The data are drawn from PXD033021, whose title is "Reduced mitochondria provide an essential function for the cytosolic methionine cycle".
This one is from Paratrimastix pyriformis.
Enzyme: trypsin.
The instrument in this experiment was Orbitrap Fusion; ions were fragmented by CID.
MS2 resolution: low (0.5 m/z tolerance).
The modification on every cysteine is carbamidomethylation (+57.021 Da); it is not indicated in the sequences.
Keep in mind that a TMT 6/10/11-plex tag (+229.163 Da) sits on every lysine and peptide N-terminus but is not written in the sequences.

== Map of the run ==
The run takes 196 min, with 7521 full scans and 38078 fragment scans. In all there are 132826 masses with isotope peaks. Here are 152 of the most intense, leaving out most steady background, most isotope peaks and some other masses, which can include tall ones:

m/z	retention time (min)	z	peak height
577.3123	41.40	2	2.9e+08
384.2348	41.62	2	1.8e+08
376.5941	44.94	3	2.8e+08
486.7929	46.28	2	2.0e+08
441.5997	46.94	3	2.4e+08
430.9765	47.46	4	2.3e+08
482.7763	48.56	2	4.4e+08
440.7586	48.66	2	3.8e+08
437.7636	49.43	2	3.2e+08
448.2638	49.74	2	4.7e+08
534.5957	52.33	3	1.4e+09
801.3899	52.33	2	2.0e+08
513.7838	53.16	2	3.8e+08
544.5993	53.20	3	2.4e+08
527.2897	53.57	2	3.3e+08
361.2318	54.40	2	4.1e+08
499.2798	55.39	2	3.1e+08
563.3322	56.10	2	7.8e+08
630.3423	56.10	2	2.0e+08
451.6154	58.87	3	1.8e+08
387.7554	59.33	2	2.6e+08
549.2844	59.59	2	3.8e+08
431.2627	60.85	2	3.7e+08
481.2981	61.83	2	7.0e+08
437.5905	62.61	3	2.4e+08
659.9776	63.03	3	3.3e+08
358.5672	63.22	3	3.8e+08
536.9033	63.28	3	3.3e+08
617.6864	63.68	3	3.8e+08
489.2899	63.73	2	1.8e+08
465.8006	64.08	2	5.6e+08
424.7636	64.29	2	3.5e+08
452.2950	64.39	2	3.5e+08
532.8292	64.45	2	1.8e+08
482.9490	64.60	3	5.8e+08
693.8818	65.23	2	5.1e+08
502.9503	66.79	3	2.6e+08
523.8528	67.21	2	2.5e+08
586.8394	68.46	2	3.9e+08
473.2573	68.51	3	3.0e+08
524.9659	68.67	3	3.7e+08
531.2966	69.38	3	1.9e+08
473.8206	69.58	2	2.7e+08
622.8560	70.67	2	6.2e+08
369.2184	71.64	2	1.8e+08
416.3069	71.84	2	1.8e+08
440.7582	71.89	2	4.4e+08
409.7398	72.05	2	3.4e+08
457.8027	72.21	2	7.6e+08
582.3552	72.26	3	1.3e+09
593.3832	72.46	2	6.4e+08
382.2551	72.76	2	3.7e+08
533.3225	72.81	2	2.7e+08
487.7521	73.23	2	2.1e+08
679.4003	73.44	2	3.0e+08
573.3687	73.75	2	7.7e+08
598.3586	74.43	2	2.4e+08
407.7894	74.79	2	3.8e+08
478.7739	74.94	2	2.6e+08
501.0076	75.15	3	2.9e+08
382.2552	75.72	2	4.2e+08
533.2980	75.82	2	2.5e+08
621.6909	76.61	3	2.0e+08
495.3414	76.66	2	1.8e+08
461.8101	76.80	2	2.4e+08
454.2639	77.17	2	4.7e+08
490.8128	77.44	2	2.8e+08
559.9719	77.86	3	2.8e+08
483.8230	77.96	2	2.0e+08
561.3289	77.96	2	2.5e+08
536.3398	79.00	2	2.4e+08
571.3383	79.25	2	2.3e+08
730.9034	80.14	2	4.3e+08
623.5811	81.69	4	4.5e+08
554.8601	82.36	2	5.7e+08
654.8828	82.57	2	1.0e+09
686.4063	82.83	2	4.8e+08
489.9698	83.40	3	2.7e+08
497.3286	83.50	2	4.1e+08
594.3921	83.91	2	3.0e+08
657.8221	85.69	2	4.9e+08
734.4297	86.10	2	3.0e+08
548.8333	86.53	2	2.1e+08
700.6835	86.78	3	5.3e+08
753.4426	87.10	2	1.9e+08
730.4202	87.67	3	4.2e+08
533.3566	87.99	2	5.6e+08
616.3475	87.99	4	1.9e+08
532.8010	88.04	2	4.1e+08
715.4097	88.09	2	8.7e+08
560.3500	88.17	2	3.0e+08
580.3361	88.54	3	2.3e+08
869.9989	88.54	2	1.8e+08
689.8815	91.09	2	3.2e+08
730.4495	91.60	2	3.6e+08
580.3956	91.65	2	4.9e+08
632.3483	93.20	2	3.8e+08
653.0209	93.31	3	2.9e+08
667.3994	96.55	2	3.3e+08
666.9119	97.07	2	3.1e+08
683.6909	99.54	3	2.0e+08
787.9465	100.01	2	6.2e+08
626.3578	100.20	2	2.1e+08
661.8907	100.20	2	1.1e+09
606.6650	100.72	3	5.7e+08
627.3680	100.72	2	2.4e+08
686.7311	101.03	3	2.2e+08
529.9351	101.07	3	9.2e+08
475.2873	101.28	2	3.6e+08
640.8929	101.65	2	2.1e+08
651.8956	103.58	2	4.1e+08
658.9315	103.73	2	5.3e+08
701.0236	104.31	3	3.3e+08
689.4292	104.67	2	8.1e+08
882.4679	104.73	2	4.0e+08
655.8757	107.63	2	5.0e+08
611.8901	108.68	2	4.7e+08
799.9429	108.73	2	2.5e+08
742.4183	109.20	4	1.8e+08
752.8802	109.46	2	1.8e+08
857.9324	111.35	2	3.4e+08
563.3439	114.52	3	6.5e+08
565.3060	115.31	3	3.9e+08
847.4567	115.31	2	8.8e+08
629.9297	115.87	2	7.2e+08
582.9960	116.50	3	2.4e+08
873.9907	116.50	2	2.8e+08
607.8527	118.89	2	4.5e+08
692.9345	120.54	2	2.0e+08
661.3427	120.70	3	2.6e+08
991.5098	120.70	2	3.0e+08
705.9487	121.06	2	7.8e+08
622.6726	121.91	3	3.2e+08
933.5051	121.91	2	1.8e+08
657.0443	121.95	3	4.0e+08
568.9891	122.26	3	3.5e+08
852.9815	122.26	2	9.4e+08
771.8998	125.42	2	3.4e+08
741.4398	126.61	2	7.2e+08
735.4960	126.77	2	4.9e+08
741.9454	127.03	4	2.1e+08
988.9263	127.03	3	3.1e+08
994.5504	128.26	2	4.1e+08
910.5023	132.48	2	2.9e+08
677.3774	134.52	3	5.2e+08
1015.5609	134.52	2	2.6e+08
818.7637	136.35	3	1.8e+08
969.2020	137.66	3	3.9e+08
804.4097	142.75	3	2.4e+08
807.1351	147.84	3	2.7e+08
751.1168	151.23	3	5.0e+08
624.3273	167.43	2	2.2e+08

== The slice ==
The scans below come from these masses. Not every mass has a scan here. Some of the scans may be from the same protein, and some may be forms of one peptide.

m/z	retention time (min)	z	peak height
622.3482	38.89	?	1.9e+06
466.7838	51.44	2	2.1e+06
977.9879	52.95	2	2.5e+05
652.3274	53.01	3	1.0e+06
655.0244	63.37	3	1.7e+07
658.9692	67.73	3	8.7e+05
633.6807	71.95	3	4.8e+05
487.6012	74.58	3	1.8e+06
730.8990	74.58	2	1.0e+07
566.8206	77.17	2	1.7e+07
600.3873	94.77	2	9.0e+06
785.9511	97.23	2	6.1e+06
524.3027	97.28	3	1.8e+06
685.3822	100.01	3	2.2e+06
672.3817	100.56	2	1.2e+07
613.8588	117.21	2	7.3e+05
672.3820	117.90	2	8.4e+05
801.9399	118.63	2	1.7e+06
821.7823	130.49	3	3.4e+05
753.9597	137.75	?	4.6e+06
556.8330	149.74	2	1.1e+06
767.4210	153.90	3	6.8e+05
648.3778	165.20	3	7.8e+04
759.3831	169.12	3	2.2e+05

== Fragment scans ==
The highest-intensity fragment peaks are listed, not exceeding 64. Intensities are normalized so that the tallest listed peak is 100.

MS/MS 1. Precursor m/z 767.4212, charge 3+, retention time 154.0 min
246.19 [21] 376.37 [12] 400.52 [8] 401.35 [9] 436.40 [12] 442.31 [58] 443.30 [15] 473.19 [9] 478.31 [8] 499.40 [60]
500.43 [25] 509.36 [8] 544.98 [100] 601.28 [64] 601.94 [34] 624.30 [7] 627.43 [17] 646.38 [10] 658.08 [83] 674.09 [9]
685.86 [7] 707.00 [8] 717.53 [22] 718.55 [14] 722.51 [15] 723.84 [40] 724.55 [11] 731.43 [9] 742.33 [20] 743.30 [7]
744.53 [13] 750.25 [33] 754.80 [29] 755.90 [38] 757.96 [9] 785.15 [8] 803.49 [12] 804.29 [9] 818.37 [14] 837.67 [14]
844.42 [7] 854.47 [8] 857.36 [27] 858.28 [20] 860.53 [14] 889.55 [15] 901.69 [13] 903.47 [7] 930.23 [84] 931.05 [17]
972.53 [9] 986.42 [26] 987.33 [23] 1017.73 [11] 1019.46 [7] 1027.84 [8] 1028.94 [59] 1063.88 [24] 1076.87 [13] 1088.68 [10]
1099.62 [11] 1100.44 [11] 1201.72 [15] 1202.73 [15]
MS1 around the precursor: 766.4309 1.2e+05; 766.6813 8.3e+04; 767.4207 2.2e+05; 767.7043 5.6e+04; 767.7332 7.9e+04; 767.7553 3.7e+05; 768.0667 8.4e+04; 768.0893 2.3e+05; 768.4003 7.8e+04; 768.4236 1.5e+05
Matched peaks: y2 +AR at 246.19, y4 +PV at 442.31, y5 +G at 499.40, y6 +Q at 627.43, y7 +D at 742.33, y8 +D at 857.36, y9 +E at 986.42, y10 +L at 1099.62, b4 at 646.38, b5 +A at 717.53, b6 +T at 818.37, b7 +A at 889.55, b8 +Q at 1017.73, b9 +A at 1088.68, b9++ at 544.98, b10 +L at 1201.72, b10++ at 601.28, b11++ +L at 658.08, b12++ +E at 722.51, b14++ +DD at 837.67, b15++ +Q at 901.69, b16++ +G at 930.23, b19++ +PVA at 1063.88, y4 M+1 at 443.30, y5 M+1 at 500.43, y7 M+1 at 743.30
Top hit: GVFLATAQALLEDDQGPVAR
Estimated confidence: 99%
Protein: SET and MYND domain-containing protein (PAPYR_5293, A0ABQ8UHS7)

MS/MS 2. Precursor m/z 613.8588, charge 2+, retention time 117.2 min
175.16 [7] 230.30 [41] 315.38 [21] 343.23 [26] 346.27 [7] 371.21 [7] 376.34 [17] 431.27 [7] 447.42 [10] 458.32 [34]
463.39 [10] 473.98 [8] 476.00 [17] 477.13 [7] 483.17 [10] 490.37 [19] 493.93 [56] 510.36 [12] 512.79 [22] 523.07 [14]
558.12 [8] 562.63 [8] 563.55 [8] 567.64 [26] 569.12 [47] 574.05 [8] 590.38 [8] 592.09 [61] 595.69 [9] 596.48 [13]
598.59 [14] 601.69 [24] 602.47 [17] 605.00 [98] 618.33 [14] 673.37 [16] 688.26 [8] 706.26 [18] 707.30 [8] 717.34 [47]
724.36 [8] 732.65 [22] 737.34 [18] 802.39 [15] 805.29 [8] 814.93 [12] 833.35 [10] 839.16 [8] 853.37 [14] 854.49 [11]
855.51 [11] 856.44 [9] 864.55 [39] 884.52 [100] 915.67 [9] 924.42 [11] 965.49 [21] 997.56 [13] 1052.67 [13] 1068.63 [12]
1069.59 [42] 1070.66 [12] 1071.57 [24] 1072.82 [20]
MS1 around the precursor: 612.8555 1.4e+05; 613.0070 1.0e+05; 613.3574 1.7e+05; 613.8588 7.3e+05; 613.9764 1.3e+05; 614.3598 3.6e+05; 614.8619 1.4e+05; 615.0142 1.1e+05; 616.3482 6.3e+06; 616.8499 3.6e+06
Matched peaks: y1 +R at 175.16, y4 +FTS at 510.36, y6 +QV at 737.34, y7 +F at 884.52, b1 +I at 343.23, b2 +F at 490.37, b3 +Q at 618.33, b4 +V at 717.34, b5 +F at 864.55, b6 +T at 965.49, b7 +S at 1052.67, y3-NH3 at 346.27, a1 at 315.38, a3 at 590.38, precursor-H2O++ at 605.00
Top hit: IFQVFTSR
Estimated confidence: 99%
Protein: Centrosomal protein of 44 kDa (PAPYR_4706, A0ABQ8UJJ3)

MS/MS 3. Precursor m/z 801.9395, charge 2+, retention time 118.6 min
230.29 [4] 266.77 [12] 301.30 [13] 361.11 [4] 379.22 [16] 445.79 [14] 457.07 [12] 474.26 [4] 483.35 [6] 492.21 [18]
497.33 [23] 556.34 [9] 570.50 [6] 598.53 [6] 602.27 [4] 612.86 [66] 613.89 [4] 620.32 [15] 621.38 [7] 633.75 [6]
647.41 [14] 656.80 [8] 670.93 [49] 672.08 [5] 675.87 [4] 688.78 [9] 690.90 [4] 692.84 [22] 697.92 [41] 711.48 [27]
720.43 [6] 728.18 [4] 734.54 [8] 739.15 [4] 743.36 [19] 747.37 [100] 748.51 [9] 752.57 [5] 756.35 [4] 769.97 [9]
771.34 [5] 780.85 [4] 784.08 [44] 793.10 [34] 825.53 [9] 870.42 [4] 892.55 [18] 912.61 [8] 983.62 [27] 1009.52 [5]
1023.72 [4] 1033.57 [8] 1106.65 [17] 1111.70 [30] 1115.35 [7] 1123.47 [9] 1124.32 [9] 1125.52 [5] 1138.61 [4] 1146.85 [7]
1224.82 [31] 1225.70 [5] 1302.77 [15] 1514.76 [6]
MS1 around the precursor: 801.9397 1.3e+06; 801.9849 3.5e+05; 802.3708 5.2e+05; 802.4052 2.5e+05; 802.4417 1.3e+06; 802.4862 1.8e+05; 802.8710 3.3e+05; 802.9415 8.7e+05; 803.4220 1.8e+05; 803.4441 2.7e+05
Matched peaks: y3 +CTV at 379.22, y4 +L at 492.21, y5 +Q at 620.32, y8 +NSA at 892.55, y10 +TI at 1106.65, y12 +PV at 1302.77, b1 +A at 301.30, b3 +PV at 497.33, b4 +T at 598.53, b5 +I at 711.48, b6 +N at 825.53, b7 +S at 912.61, b8 +A at 983.62, b9 +Q at 1111.70, b10 +L at 1224.82, y4-H2O at 474.26, y5-H2O at 602.27, a4 at 570.50, precursor-H2O++ at 793.10, y5 M+1 at 621.38, b10 M+1 at 1225.70
Top hit: APVTINSAQLCTV
Estimated confidence: 99%
Protein: Peptidyl-prolyl cis-trans isomerase (PAPYR_2997, A0ABQ8UTS2)

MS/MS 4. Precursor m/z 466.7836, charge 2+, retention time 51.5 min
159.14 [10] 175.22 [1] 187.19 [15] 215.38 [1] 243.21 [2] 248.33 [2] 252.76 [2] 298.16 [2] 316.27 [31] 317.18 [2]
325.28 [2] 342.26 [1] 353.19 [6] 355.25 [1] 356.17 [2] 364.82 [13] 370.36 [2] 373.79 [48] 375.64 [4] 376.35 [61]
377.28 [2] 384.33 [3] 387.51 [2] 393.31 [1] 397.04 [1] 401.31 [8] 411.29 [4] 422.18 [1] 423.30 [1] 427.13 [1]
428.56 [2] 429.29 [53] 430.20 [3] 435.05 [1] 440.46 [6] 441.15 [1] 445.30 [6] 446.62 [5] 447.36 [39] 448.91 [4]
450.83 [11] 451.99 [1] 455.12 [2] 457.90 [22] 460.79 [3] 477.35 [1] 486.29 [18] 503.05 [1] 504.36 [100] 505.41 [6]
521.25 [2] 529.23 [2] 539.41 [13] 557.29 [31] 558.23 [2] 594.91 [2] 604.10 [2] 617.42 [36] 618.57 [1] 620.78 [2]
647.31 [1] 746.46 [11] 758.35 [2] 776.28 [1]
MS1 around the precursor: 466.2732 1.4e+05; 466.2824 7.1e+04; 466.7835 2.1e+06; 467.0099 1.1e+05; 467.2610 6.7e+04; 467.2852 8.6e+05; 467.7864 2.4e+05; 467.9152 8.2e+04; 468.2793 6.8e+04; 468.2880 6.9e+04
Matched peaks: no assignments
Top hit: unassigned

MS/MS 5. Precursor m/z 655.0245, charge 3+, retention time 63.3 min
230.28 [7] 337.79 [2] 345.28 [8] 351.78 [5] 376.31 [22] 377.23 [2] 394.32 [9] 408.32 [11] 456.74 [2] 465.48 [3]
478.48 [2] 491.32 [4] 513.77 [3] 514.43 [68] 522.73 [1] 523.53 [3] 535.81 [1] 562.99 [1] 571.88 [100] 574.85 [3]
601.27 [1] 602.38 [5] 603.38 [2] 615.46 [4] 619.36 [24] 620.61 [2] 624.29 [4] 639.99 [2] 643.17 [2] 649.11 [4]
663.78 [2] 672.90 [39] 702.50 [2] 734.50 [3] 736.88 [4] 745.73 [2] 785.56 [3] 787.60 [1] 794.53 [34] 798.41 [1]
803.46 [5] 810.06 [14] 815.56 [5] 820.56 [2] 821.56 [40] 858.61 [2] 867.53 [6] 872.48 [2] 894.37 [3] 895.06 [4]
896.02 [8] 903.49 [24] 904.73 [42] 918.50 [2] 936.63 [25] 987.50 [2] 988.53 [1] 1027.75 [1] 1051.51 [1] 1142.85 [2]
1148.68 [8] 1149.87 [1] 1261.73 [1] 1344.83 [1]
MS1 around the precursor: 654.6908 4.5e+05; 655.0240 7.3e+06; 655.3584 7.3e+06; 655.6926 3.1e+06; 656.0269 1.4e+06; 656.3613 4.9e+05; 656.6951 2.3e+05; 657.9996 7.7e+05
Matched peaks: y1 +K at 376.31, y2 +D at 491.32, y3 +Q at 619.36, y4 +D at 734.50, y5 +S at 821.56, y6 +D at 936.63, y7 +D at 1051.51, y8 +P at 1148.68, y8++ at 574.85, y9 +L at 1261.73, y10++ +K at 810.06, b1 +D at 345.28, b2++ +K at 351.78, b3 +L at 815.56, b3++ at 408.32, b5++ +PD at 514.43, b6++ +D at 571.88, b7++ +S at 615.46, b8++ +D at 672.90, b9++ +Q at 736.88, b10++ +D at 794.53, y3-NH3 at 602.38, y5-H2O at 803.46, b10-H2O++ at 785.56, precursor-H2O+++ at 649.11, y1 M+1 at 377.23, y3-NH3 M+1 at 603.38, y8 M+1 at 1149.87
Top hit: DKLPDDSDQDK
Estimated confidence: 99%
Protein: Vacuolar protein sorting-associated protein 35 (PAPYR_12477, A0ABQ8U1U7)

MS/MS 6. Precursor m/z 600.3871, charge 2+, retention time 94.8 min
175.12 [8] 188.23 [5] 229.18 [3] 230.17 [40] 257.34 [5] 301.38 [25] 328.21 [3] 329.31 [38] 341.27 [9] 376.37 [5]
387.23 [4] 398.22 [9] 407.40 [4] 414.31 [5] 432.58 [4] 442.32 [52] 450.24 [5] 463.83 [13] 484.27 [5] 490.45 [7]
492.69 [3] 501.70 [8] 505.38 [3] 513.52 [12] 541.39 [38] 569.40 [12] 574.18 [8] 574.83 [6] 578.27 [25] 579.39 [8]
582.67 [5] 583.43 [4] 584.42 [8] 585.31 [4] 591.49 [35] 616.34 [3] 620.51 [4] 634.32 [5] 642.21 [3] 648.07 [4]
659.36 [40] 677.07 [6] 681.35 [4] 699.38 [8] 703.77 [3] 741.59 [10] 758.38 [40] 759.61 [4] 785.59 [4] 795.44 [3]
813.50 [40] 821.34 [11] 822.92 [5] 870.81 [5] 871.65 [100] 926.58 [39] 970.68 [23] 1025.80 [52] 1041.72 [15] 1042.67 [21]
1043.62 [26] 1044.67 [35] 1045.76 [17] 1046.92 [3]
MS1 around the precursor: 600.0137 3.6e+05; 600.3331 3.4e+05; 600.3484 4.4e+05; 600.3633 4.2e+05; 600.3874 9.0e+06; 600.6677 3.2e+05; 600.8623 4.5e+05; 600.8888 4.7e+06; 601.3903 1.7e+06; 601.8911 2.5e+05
Matched peaks: y1 +R at 175.12, y3 +LV at 387.23, y6 +GTN at 659.36, y7 +V at 758.38, y8 +L at 871.65, b1 +V at 329.31, b2 +L at 442.32, b3 +V at 541.39, b5 +GT at 699.38, b6 +N at 813.50, b7 +L at 926.58, b8 +V at 1025.80, y4-NH3 at 484.27, y5-H2O at 584.42, b6-H2O at 795.44, a1 at 301.38, a2 at 414.31, a3 at 513.52, a6 at 785.59, precursor-H2O++ at 591.49
Top hit: VLVGTNLVR
Estimated confidence: 99%
Protein: Vacuolar protein sorting-associated protein 35 (PAPYR_12477, A0ABQ8U1U7)

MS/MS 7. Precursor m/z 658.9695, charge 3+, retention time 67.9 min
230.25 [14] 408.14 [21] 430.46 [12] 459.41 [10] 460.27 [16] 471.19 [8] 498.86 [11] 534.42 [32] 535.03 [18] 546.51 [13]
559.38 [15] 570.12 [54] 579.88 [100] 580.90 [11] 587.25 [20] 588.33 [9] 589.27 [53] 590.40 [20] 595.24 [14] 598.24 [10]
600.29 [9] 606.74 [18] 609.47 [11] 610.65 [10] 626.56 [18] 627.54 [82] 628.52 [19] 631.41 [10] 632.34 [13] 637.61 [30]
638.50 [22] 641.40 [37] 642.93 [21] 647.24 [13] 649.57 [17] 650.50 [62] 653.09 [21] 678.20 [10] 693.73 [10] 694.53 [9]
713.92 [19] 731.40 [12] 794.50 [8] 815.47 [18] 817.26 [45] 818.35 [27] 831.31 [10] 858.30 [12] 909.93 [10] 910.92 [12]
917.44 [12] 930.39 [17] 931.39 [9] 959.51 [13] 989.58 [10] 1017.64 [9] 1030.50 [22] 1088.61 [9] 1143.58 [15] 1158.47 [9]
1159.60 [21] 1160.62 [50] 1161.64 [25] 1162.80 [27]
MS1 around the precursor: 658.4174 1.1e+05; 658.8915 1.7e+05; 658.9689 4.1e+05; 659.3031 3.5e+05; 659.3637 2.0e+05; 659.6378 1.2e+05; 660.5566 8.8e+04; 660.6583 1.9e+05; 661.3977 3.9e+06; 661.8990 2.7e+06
Matched peaks: y5 at 678.20, y6 +H at 815.47, y7 +D at 930.39, y9 +PM at 1158.47, y9++ at 579.88, y11++ +PM at 693.73, b2 +TE at 460.27, b3 +E at 589.27, b5 +PM at 817.26, b8 +PMD at 1160.62, b9++ +H at 649.57, b10++ +E at 713.92, precursor-H2O+++ at 653.09, b3 M+1 at 590.40, b5 M+1 at 818.35, y7 M+1 at 931.39, b8 M+1 at 1161.64
Top hit: TEEPMPMDHECTLR
Estimated confidence: 95%
Protein: EKC/KEOPS complex subunit PCC1/LAGE3 (PAPYR_89, A0ABQ8UUU7)

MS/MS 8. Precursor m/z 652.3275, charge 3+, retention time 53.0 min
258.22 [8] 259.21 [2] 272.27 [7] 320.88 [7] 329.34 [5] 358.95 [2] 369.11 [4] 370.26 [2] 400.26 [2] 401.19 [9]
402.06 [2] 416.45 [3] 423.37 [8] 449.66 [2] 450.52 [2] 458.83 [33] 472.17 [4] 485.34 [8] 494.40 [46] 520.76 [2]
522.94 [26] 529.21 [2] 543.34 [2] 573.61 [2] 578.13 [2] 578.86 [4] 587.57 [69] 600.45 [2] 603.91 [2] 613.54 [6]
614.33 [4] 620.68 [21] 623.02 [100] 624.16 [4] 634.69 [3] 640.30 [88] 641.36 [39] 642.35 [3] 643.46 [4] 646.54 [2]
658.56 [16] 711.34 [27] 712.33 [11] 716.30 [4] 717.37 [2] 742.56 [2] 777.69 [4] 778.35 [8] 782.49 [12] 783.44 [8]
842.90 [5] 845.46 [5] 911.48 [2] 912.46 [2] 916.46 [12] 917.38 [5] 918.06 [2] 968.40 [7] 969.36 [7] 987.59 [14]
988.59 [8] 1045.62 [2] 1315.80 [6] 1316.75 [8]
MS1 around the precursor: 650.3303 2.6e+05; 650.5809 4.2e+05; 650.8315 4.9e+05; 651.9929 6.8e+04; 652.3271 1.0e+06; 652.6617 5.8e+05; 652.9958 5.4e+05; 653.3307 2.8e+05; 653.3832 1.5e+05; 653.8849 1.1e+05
Matched peaks: y3 +EPR at 401.19, y4 +A at 472.17, y5 +A at 543.34, y6 +P at 640.30, y6++ at 320.88, y7 +A at 711.34, y8 +A at 782.49, y9 +E at 911.48, y10 +G at 968.40, y13++ +EAA at 620.68, b4 at 716.30, b5 +E at 845.46, b6 +A at 916.46, b6++ at 458.83, b7 +A at 987.59, b7++ at 494.40, b8++ +G at 522.94, b9++ +E at 587.57, b10++ +A at 623.02, b11++ +A at 658.56, b14++ +PAA at 778.35, y3 M+1 at 402.06, y6 M+1 at 641.36, y7 M+1 at 712.33, b4 M+1 at 717.37, y8 M+1 at 783.44, b6 M+1 at 917.38, b7 M+1 at 988.59
Top hit: TEQQEAAGEAAPAAEPR
Estimated confidence: 99%
Protein: Vacuolar protein sorting-associated protein 35 (PAPYR_12477, A0ABQ8U1U7)

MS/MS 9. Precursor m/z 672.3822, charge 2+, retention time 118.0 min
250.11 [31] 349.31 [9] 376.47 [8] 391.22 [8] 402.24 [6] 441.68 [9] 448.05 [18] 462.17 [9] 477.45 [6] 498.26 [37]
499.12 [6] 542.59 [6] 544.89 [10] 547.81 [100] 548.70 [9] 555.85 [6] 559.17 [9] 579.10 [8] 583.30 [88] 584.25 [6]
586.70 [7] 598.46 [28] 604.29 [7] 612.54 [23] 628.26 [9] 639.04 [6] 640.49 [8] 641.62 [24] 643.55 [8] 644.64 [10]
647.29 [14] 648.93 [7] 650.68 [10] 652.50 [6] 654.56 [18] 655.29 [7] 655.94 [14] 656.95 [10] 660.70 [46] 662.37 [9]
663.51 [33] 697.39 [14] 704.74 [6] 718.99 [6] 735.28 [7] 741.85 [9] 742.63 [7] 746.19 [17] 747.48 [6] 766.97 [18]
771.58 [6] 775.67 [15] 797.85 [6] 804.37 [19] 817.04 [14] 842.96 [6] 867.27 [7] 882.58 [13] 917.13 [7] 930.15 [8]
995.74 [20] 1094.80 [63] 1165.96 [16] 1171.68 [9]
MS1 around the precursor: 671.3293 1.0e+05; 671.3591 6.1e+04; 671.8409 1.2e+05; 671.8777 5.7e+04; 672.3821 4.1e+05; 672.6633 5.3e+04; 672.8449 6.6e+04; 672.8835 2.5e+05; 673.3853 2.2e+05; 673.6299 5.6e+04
Matched peaks: y2 +AC at 250.11, y3 +V at 349.31, y4 +L at 462.17, y6 +GQ at 647.29, y7 +V at 746.19, b2 +AT at 402.24, b4 +PV at 598.46, b5 +V at 697.39, b7 +GQ at 882.58, b8 +L at 995.74, b9 +V at 1094.80, b10 +A at 1165.96, precursor-H2O++ at 663.51
Top hit: ATPVVGQLVAC
Estimated confidence: 99%
Protein: RNA cytidine acetyltransferase (PAPYR_794, A0ABQ8UW18)

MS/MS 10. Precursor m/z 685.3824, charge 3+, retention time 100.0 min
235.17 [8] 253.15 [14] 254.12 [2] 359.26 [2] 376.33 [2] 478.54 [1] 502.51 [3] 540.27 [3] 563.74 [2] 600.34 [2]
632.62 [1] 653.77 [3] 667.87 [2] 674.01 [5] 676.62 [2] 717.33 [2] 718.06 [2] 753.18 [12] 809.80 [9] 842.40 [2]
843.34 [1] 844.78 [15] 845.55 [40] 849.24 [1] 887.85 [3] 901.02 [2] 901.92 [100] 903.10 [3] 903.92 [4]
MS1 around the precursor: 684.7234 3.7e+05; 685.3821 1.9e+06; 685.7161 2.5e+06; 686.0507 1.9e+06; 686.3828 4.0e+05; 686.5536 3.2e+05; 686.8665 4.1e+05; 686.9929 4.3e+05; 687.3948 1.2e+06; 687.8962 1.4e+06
Matched peaks: y2 +PH at 253.15, b10++ at 753.18, b11++ +I at 809.80, b12++ +A at 844.78, b13++ +I at 901.92, y2-H2O at 235.17
Top hit: EPAEADKYAAIAIPH
Estimated confidence: 95%
Protein: Vacuolar protein sorting-associated protein 35 (PAPYR_12477, A0ABQ8U1U7)

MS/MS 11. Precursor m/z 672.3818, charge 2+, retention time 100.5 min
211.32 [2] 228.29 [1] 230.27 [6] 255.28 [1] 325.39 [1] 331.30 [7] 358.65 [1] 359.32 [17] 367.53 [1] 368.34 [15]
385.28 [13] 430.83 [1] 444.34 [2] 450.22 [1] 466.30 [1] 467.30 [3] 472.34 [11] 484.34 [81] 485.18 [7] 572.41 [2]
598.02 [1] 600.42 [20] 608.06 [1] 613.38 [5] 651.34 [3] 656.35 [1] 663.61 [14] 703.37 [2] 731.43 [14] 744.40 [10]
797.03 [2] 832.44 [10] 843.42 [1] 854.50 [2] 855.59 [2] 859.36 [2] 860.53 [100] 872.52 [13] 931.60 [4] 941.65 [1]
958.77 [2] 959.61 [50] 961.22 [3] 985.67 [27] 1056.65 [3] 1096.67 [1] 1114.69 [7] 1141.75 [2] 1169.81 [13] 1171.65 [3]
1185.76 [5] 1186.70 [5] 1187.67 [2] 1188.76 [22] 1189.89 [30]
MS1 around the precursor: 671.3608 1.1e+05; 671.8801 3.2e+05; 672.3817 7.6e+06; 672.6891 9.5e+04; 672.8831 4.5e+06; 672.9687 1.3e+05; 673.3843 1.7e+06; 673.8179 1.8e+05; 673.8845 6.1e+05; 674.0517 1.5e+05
Matched peaks: y3 +PIR at 385.28, y4 +V at 484.34, y5 +E at 613.38, y6 +M at 744.40, y7 +Q at 872.52, y8 +L at 985.67, b1 +E at 359.32, b2 +L at 472.34, b3 +Q at 600.42, b4 +M at 731.43, b5 +E at 860.53, b6 +V at 959.61, b7 +P at 1056.65, b8 +I at 1169.81, y3-NH3 at 368.34, y4-NH3 at 467.30, y7-H2O at 854.50, a1 at 331.30, a2 at 444.34, a3 at 572.41, a5 at 832.44, a6 at 931.60, precursor-H2O++ at 663.61, y4 M+1 at 485.18
Top hit: ELQMEVPIR
Estimated confidence: 99%
Protein: RNA cytidine acetyltransferase (PAPYR_794, A0ABQ8UW18)

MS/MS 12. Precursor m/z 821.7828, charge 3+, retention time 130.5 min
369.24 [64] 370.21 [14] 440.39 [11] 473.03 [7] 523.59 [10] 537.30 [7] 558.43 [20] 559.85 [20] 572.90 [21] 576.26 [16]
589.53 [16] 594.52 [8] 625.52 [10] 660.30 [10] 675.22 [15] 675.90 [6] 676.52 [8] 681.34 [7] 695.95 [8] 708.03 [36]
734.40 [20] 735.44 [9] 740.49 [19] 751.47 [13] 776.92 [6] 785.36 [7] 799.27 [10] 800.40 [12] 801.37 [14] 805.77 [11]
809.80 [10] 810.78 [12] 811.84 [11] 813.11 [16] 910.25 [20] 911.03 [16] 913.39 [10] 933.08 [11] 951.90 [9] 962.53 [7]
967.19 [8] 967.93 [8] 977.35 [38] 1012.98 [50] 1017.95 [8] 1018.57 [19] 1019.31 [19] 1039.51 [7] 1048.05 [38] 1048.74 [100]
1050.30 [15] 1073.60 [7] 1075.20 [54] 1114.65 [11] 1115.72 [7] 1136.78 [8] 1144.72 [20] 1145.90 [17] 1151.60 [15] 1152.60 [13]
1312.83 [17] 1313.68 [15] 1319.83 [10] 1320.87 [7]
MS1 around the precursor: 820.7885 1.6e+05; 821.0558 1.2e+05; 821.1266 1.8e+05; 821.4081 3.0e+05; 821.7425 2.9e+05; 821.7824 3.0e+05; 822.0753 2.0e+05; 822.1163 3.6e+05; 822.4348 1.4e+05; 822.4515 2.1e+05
Matched peaks: y3 +PPR at 369.24, y4 +A at 440.39, y8 at 740.49, y13 at 1151.60, y13++ at 576.26, y15 +PA at 1319.83, y15++ at 660.30, y16++ +A at 695.95, b4 at 734.40, b7 +PLE at 1073.60, b8 +A at 1144.72, b10 +PA at 1312.83, b18++ at 977.35, b19++ +A at 1012.98, b20++ +A at 1048.05, y3 M+1 at 370.21, b4 M+1 at 735.44, b8 M+1 at 1145.90, y13 M+1 at 1152.60, b10 M+1 at 1313.68, y15 M+1 at 1320.87
Top hit: M[+15.9949]IMLPLEAPAPAATATGAAAPPR
Estimated confidence: 60%
Could also be: MIM[+15.9949]LPLEAPAPAATATGAAAPPR (30%)
Positional isomers that this scan does not fully resolve.
Protein: Vacuolar protein sorting-associated protein 35 (PAPYR_12477, A0ABQ8U1U7)

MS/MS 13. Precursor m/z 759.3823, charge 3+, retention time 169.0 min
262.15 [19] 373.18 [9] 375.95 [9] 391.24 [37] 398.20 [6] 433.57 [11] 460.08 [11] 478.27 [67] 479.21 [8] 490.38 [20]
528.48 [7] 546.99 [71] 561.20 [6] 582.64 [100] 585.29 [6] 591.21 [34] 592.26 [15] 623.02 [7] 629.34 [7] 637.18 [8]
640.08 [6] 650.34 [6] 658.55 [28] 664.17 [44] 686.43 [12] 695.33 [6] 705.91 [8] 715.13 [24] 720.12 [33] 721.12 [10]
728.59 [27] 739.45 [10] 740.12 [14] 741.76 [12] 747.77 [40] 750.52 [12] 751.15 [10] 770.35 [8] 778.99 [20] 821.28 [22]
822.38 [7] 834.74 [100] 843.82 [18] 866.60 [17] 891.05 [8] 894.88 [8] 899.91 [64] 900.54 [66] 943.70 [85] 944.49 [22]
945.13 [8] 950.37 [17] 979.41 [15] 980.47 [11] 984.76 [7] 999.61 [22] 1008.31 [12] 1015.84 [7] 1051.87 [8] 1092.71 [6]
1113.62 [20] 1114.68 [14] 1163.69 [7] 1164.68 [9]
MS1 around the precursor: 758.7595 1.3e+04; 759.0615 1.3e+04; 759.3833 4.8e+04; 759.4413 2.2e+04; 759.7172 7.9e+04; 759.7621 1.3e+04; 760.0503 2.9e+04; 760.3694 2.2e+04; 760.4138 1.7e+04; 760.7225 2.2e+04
Matched peaks: y2 +SR at 262.15, y3 +E at 391.24, y4 +S at 478.27, y5 +I at 591.21, y6 +E at 720.12, y7 +T at 821.28, y8 +E at 950.37, y9 +Y at 1113.62, y12++ +LLA at 705.91, y13++ +A at 741.76, b6 at 866.60, b7 +L at 979.41, b8 +L at 1092.71, b8++ at 546.99, b9 +A at 1163.69, b9++ at 582.64, b10++ +Y at 664.17, b11++ +E at 728.59, b12++ +T at 778.99, b13++ +E at 843.82, b14++ +I at 899.91, b15++ +S at 943.70, b16++ +E at 1008.31, b17++ +S at 1051.87, y3-H2O at 373.18, b13-H2O++ at 834.74, b14-H2O++ at 891.05, y4 M+1 at 479.21, y5 M+1 at 592.26, y6 M+1 at 721.12, y7 M+1 at 822.38, b7 M+1 at 980.47, y9 M+1 at 1114.68
Top hit: DFMTAALLAYETEISESR
Estimated confidence: 99%
Protein: Vacuolar protein sorting-associated protein 35 (PAPYR_12477, A0ABQ8U1U7)

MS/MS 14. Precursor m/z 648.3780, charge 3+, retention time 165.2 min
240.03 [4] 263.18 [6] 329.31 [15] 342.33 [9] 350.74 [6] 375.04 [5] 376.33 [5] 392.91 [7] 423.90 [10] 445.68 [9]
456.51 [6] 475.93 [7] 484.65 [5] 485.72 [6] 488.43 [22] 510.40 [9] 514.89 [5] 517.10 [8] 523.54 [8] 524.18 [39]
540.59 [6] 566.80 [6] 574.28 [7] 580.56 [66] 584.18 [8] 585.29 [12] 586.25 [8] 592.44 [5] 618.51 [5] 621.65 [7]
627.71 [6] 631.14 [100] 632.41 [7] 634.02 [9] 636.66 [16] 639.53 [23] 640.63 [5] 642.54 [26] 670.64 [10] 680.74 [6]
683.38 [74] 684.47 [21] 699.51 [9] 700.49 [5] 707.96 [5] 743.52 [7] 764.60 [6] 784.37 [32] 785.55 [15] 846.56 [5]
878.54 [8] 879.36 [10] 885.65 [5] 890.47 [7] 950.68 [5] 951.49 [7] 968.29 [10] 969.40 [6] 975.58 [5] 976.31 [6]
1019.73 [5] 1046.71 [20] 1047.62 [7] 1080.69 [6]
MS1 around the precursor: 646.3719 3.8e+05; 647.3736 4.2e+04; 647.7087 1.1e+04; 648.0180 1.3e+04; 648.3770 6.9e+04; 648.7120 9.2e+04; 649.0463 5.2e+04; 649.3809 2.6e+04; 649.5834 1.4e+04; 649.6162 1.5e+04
Matched peaks: y6 at 683.38, y6++ at 342.33, y7 +T at 784.37, y7++ at 392.91, y9 +AL at 968.29, y9++ at 484.65, b3 +ILQ at 584.18, b4 +D at 699.51, b5 +F at 846.56, b5++ at 423.90, b6 +E at 975.58, b6++ at 488.43, b7 +A at 1046.71, b7++ at 524.18, b8++ +L at 580.56, b9++ +T at 631.14, precursor-H2O+++ at 642.54, y6 M+1 at 684.47, b4 M+1 at 700.49, y7 M+1 at 785.55, y9 M+1 at 969.40, b7 M+1 at 1047.62
Top hit: ILQDFEALTPNLLAR
Estimated confidence: 99%
Protein: RNA cytidine acetyltransferase (PAPYR_794, A0ABQ8UW18)

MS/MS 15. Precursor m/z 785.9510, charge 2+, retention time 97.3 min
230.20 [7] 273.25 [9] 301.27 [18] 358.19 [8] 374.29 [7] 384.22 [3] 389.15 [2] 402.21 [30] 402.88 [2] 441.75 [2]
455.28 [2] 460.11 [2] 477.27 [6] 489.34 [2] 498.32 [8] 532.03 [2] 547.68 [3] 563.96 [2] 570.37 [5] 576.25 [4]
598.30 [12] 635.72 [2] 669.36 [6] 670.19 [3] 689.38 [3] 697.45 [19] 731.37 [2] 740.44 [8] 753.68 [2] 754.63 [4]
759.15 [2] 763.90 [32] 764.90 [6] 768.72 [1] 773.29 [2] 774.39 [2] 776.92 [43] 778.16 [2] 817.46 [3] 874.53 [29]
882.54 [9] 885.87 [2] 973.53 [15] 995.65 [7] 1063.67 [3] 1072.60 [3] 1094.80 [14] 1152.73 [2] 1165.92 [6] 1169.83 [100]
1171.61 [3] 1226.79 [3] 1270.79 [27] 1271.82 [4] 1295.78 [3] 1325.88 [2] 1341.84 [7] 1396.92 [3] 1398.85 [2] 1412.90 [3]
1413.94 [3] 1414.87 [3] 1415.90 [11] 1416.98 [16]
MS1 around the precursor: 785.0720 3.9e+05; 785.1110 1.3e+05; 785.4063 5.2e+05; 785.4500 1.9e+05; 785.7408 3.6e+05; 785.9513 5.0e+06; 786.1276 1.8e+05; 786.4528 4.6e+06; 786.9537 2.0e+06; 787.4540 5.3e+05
Relative to scan 9, the neutral mass is about 227.14 Da heavier. Shared peaks include scan 9's b2, b4, b5, b7, b8 and b9. Shifted by that mass: that scan's y2 to 477.27 (y4 here), y3 to 576.25 (y5 here), y4 to 689.38 (y6 here), y6 to 874.53 (y8 here), y7 to 973.53 (y9 here).
Matched peaks: y4 at 477.27, y5 +V at 576.25, y6 +L at 689.38, y7 +Q at 817.46, y8 +G at 874.53, y9 +V at 973.53, y10 +V at 1072.60, y11 +P at 1169.83, y12 +T at 1270.79, b1 +A at 301.27, b2 +T at 402.21, b4 +PV at 598.30, b5 +V at 697.45, b6 +G at 754.63, b7 +Q at 882.54, b8 +L at 995.65, b9 +V at 1094.80, b11 +AC at 1325.88, b12 +A at 1396.92, b2-H2O at 384.22, a1 at 273.25, a2 at 374.29, a4 at 570.37, precursor-H2O++ at 776.92, y12 M+1 at 1271.82
Top hit: ATPVVGQLVACAR
Estimated confidence: 99%
Protein: RNA cytidine acetyltransferase (PAPYR_794, A0ABQ8UW18)

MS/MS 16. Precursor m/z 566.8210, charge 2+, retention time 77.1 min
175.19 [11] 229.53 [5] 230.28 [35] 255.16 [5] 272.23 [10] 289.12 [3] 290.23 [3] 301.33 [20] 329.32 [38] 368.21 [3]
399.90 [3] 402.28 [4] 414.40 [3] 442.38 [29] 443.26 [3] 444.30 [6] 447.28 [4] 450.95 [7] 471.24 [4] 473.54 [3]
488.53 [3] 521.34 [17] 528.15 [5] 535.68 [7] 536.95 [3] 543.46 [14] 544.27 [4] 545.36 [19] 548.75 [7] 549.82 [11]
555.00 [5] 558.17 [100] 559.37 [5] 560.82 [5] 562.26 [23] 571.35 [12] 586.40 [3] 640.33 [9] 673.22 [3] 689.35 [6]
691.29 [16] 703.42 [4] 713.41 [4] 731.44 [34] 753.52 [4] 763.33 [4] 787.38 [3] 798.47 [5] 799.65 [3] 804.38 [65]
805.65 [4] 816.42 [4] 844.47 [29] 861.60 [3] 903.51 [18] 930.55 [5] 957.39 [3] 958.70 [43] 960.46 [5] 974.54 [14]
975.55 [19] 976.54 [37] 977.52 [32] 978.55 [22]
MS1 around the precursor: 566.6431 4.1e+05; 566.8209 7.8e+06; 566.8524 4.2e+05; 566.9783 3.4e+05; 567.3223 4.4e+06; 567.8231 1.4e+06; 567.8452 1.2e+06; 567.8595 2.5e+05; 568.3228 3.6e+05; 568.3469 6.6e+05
Matched peaks: y1 +R at 175.19, y2 +N at 289.12, y3 +L at 402.28, y4 +C at 562.26, y5 +E at 691.29, y6 +L at 804.38, b1 +V at 329.32, b2 +L at 442.38, b3 +E at 571.35, b4 +C at 731.44, b5 +L at 844.47, b6 +N at 958.70, y2-NH3 at 272.23, y4-NH3 at 545.36, y6-NH3 at 787.38, b4-H2O at 713.41, a1 at 301.33, a2 at 414.40, a3 at 543.46, a4 at 703.42, a6 at 930.55, precursor-H2O++ at 558.17, b2 M+1 at 443.26
Top hit: VLECLNR
Estimated confidence: 99%
Protein: Vacuolar protein sorting-associated protein 35 (PAPYR_12477, A0ABQ8U1U7)

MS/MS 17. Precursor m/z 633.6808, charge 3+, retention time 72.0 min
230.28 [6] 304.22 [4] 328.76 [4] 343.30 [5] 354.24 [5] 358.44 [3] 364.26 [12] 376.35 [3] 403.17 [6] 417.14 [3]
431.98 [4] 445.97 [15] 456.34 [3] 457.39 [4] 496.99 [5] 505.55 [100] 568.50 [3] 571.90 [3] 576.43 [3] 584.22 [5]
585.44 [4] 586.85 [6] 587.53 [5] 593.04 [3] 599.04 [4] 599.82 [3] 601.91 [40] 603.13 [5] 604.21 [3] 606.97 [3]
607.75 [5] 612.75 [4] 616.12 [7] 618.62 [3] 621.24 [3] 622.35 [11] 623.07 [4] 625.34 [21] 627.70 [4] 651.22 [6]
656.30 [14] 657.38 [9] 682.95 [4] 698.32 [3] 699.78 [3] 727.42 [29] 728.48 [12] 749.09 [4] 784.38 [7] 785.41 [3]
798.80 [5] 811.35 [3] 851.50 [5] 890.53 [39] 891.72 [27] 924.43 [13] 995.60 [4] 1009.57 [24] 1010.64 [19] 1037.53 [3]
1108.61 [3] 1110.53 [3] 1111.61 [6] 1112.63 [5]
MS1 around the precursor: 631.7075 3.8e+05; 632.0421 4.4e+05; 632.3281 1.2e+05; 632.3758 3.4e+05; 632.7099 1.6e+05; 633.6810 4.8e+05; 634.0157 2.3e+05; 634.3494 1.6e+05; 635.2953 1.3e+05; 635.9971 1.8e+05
Matched peaks: y2 +ER at 304.22, y3 +V at 403.17, y7 at 784.38, y9 +PQ at 1009.57, y9++ at 505.55, y10++ +Y at 586.85, b5 at 727.42, b5++ at 364.26, b6 +Y at 890.53, b6++ at 445.97, y11++ or b9++ at 622.35, y6 or b4 at 656.30, b5 M+1 at 728.48, y7 M+1 at 785.41, b6 M+1 at 891.72, y9 M+1 at 1010.64
Top hit: QVAQAYPQQGPVVER
Estimated confidence: 99%
Protein: Divalent Anion:Na+ Symporter (PAPYR_5273, A0ABQ8UK20)

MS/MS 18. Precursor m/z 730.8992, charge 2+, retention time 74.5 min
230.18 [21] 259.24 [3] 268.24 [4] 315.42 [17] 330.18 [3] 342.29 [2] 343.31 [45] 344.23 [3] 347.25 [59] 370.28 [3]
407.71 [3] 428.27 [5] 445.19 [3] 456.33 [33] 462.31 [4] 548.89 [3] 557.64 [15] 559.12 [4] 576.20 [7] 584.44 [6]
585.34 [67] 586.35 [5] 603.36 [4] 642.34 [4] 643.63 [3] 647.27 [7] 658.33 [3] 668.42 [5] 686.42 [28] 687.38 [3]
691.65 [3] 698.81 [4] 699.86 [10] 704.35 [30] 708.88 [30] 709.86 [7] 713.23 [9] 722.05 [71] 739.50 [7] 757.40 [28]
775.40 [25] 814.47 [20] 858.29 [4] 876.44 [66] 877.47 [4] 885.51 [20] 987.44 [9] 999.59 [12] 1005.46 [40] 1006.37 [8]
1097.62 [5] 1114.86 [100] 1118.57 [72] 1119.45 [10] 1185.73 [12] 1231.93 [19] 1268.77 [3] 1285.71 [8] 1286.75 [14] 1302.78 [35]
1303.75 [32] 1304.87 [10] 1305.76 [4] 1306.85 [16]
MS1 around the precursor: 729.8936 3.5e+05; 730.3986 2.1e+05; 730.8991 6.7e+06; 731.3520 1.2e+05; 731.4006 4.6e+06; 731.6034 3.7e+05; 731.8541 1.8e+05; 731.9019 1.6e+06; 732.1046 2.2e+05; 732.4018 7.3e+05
Matched peaks: y3 +ATR at 347.25, y4 +D at 462.31, y5 +N at 576.20, y6 +A at 647.27, y7 +G at 704.35, y8 +A at 775.40, y9 +T at 876.44, y10 +E at 1005.46, y11 +L at 1118.57, b1 +L at 343.31, b2 +L at 456.33, b3 +E at 585.34, b4 +T at 686.42, b6 +AG at 814.47, b7 +A at 885.51, b8 +N at 999.59, b10 +DA at 1185.73, b11 +T at 1286.75, y2-NH3 at 259.24, y3-NH3 at 330.18, y4-NH3 at 445.19, y10-H2O at 987.44, b4-H2O at 668.42, b5-H2O at 739.50, b9-NH3 at 1097.62, b11-H2O at 1268.77, a2 at 428.27, a1 or y6-H2O++ at 315.42, b5 or y8-H2O at 757.40, precursor-H2O++ at 722.05, b3 M+1 at 586.35, y9 M+1 at 877.47, y10 M+1 at 1006.37, y11 M+1 at 1119.45
Top hit: LLETAGANDATR
Estimated confidence: 99%
Protein: Uncharacterized protein (PAPYR_1427, A0ABQ8USX2)

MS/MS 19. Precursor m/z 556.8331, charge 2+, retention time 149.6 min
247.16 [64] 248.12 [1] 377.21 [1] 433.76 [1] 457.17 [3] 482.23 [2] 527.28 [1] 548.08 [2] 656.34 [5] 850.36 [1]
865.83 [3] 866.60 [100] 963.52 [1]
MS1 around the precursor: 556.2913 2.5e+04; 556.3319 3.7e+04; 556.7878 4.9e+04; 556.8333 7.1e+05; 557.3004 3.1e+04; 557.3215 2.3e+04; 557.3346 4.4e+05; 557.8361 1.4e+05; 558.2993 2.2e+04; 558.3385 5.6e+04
Matched peaks: y2 +PM at 247.16, y4 +PI at 457.17, b3 +ALL at 527.28, b4 +E at 656.34, b6 +PI at 866.60, b7 +P at 963.52
Top hit: ALLEPIPM
Estimated confidence: 99%
Protein: Uncharacterized protein (PAPYR_1427, A0ABQ8USX2)

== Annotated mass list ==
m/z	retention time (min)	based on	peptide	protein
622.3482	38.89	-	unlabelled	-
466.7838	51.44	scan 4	unlabelled	-
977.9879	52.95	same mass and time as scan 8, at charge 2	TEQQEAAGEAAPAAEPR	Vacuolar protein sorting-associated protein 35 (A0ABQ8U1U7)
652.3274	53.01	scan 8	TEQQEAAGEAAPAAEPR	Vacuolar protein sorting-associated protein 35 (A0ABQ8U1U7)
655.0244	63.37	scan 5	DKLPDDSDQDK	Vacuolar protein sorting-associated protein 35 (A0ABQ8U1U7)
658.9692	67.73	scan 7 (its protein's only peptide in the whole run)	TEEPMPMDHECTLR	EKC/KEOPS complex subunit PCC1/LAGE3 (A0ABQ8UUU7) (rests on one peptide)
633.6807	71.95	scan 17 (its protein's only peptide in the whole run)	QVAQAYPQQGPVVER	Divalent Anion:Na+ Symporter (A0ABQ8UK20) (rests on one peptide)
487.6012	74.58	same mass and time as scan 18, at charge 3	LLETAGANDATR	Uncharacterized protein (A0ABQ8USX2)
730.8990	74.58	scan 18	LLETAGANDATR	Uncharacterized protein (A0ABQ8USX2)
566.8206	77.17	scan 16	VLECLNR	Vacuolar protein sorting-associated protein 35 (A0ABQ8U1U7)
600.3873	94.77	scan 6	VLVGTNLVR	Vacuolar protein sorting-associated protein 35 (A0ABQ8U1U7)
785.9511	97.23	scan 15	ATPVVGQLVACAR	RNA cytidine acetyltransferase (A0ABQ8UW18)
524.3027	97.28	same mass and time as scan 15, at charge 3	ATPVVGQLVACAR	RNA cytidine acetyltransferase (A0ABQ8UW18)
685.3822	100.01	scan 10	EPAEADKYAAIAIPH	Vacuolar protein sorting-associated protein 35 (A0ABQ8U1U7)
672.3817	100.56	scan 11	ELQMEVPIR	RNA cytidine acetyltransferase (A0ABQ8UW18)
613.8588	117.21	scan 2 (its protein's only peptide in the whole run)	IFQVFTSR	Centrosomal protein of 44 kDa (A0ABQ8UJJ3) (rests on one peptide)
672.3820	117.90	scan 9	ATPVVGQLVAC	RNA cytidine acetyltransferase (A0ABQ8UW18)
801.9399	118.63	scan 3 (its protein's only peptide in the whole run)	APVTINSAQLCTV	Peptidyl-prolyl cis-trans isomerase (A0ABQ8UTS2) (rests on one peptide)
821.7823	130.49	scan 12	M[+15.9949]IMLPLEAPAPAATATGAAAPPR (site uncertain)	Vacuolar protein sorting-associated protein 35 (A0ABQ8U1U7)
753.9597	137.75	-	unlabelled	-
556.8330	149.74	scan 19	ALLEPIPM	Uncharacterized protein (A0ABQ8USX2)
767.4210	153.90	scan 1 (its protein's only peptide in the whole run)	GVFLATAQALLEDDQGPVAR	SET and MYND domain-containing protein (A0ABQ8UHS7) (rests on one peptide)
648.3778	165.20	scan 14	ILQDFEALTPNLLAR	RNA cytidine acetyltransferase (A0ABQ8UW18)
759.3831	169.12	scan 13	DFMTAALLAYETEISESR	Vacuolar protein sorting-associated protein 35 (A0ABQ8U1U7)

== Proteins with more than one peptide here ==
- Scans 5, 6, 8, 10, 12, 13 and 16: 7 peptides of Vacuolar protein sorting-associated protein 35 (PAPYR_12477, A0ABQ8U1U7). These scans cover residues 173-183, 230-238, 412-434, 572-588, 636-653, 731-737 and 820-834 of its 834 residues.
- Scans 9, 11, 14 and 15: 4 peptides of RNA cytidine acetyltransferase (PAPYR_794, A0ABQ8UW18). These scans cover residues 58-72, 235-247 and 477-485 of its 647 residues.
- Scans 18 and 19: 2 peptides of Uncharacterized protein (PAPYR_1427, A0ABQ8USX2). These scans cover residues 386-397 and 939-946 of its 1196 residues.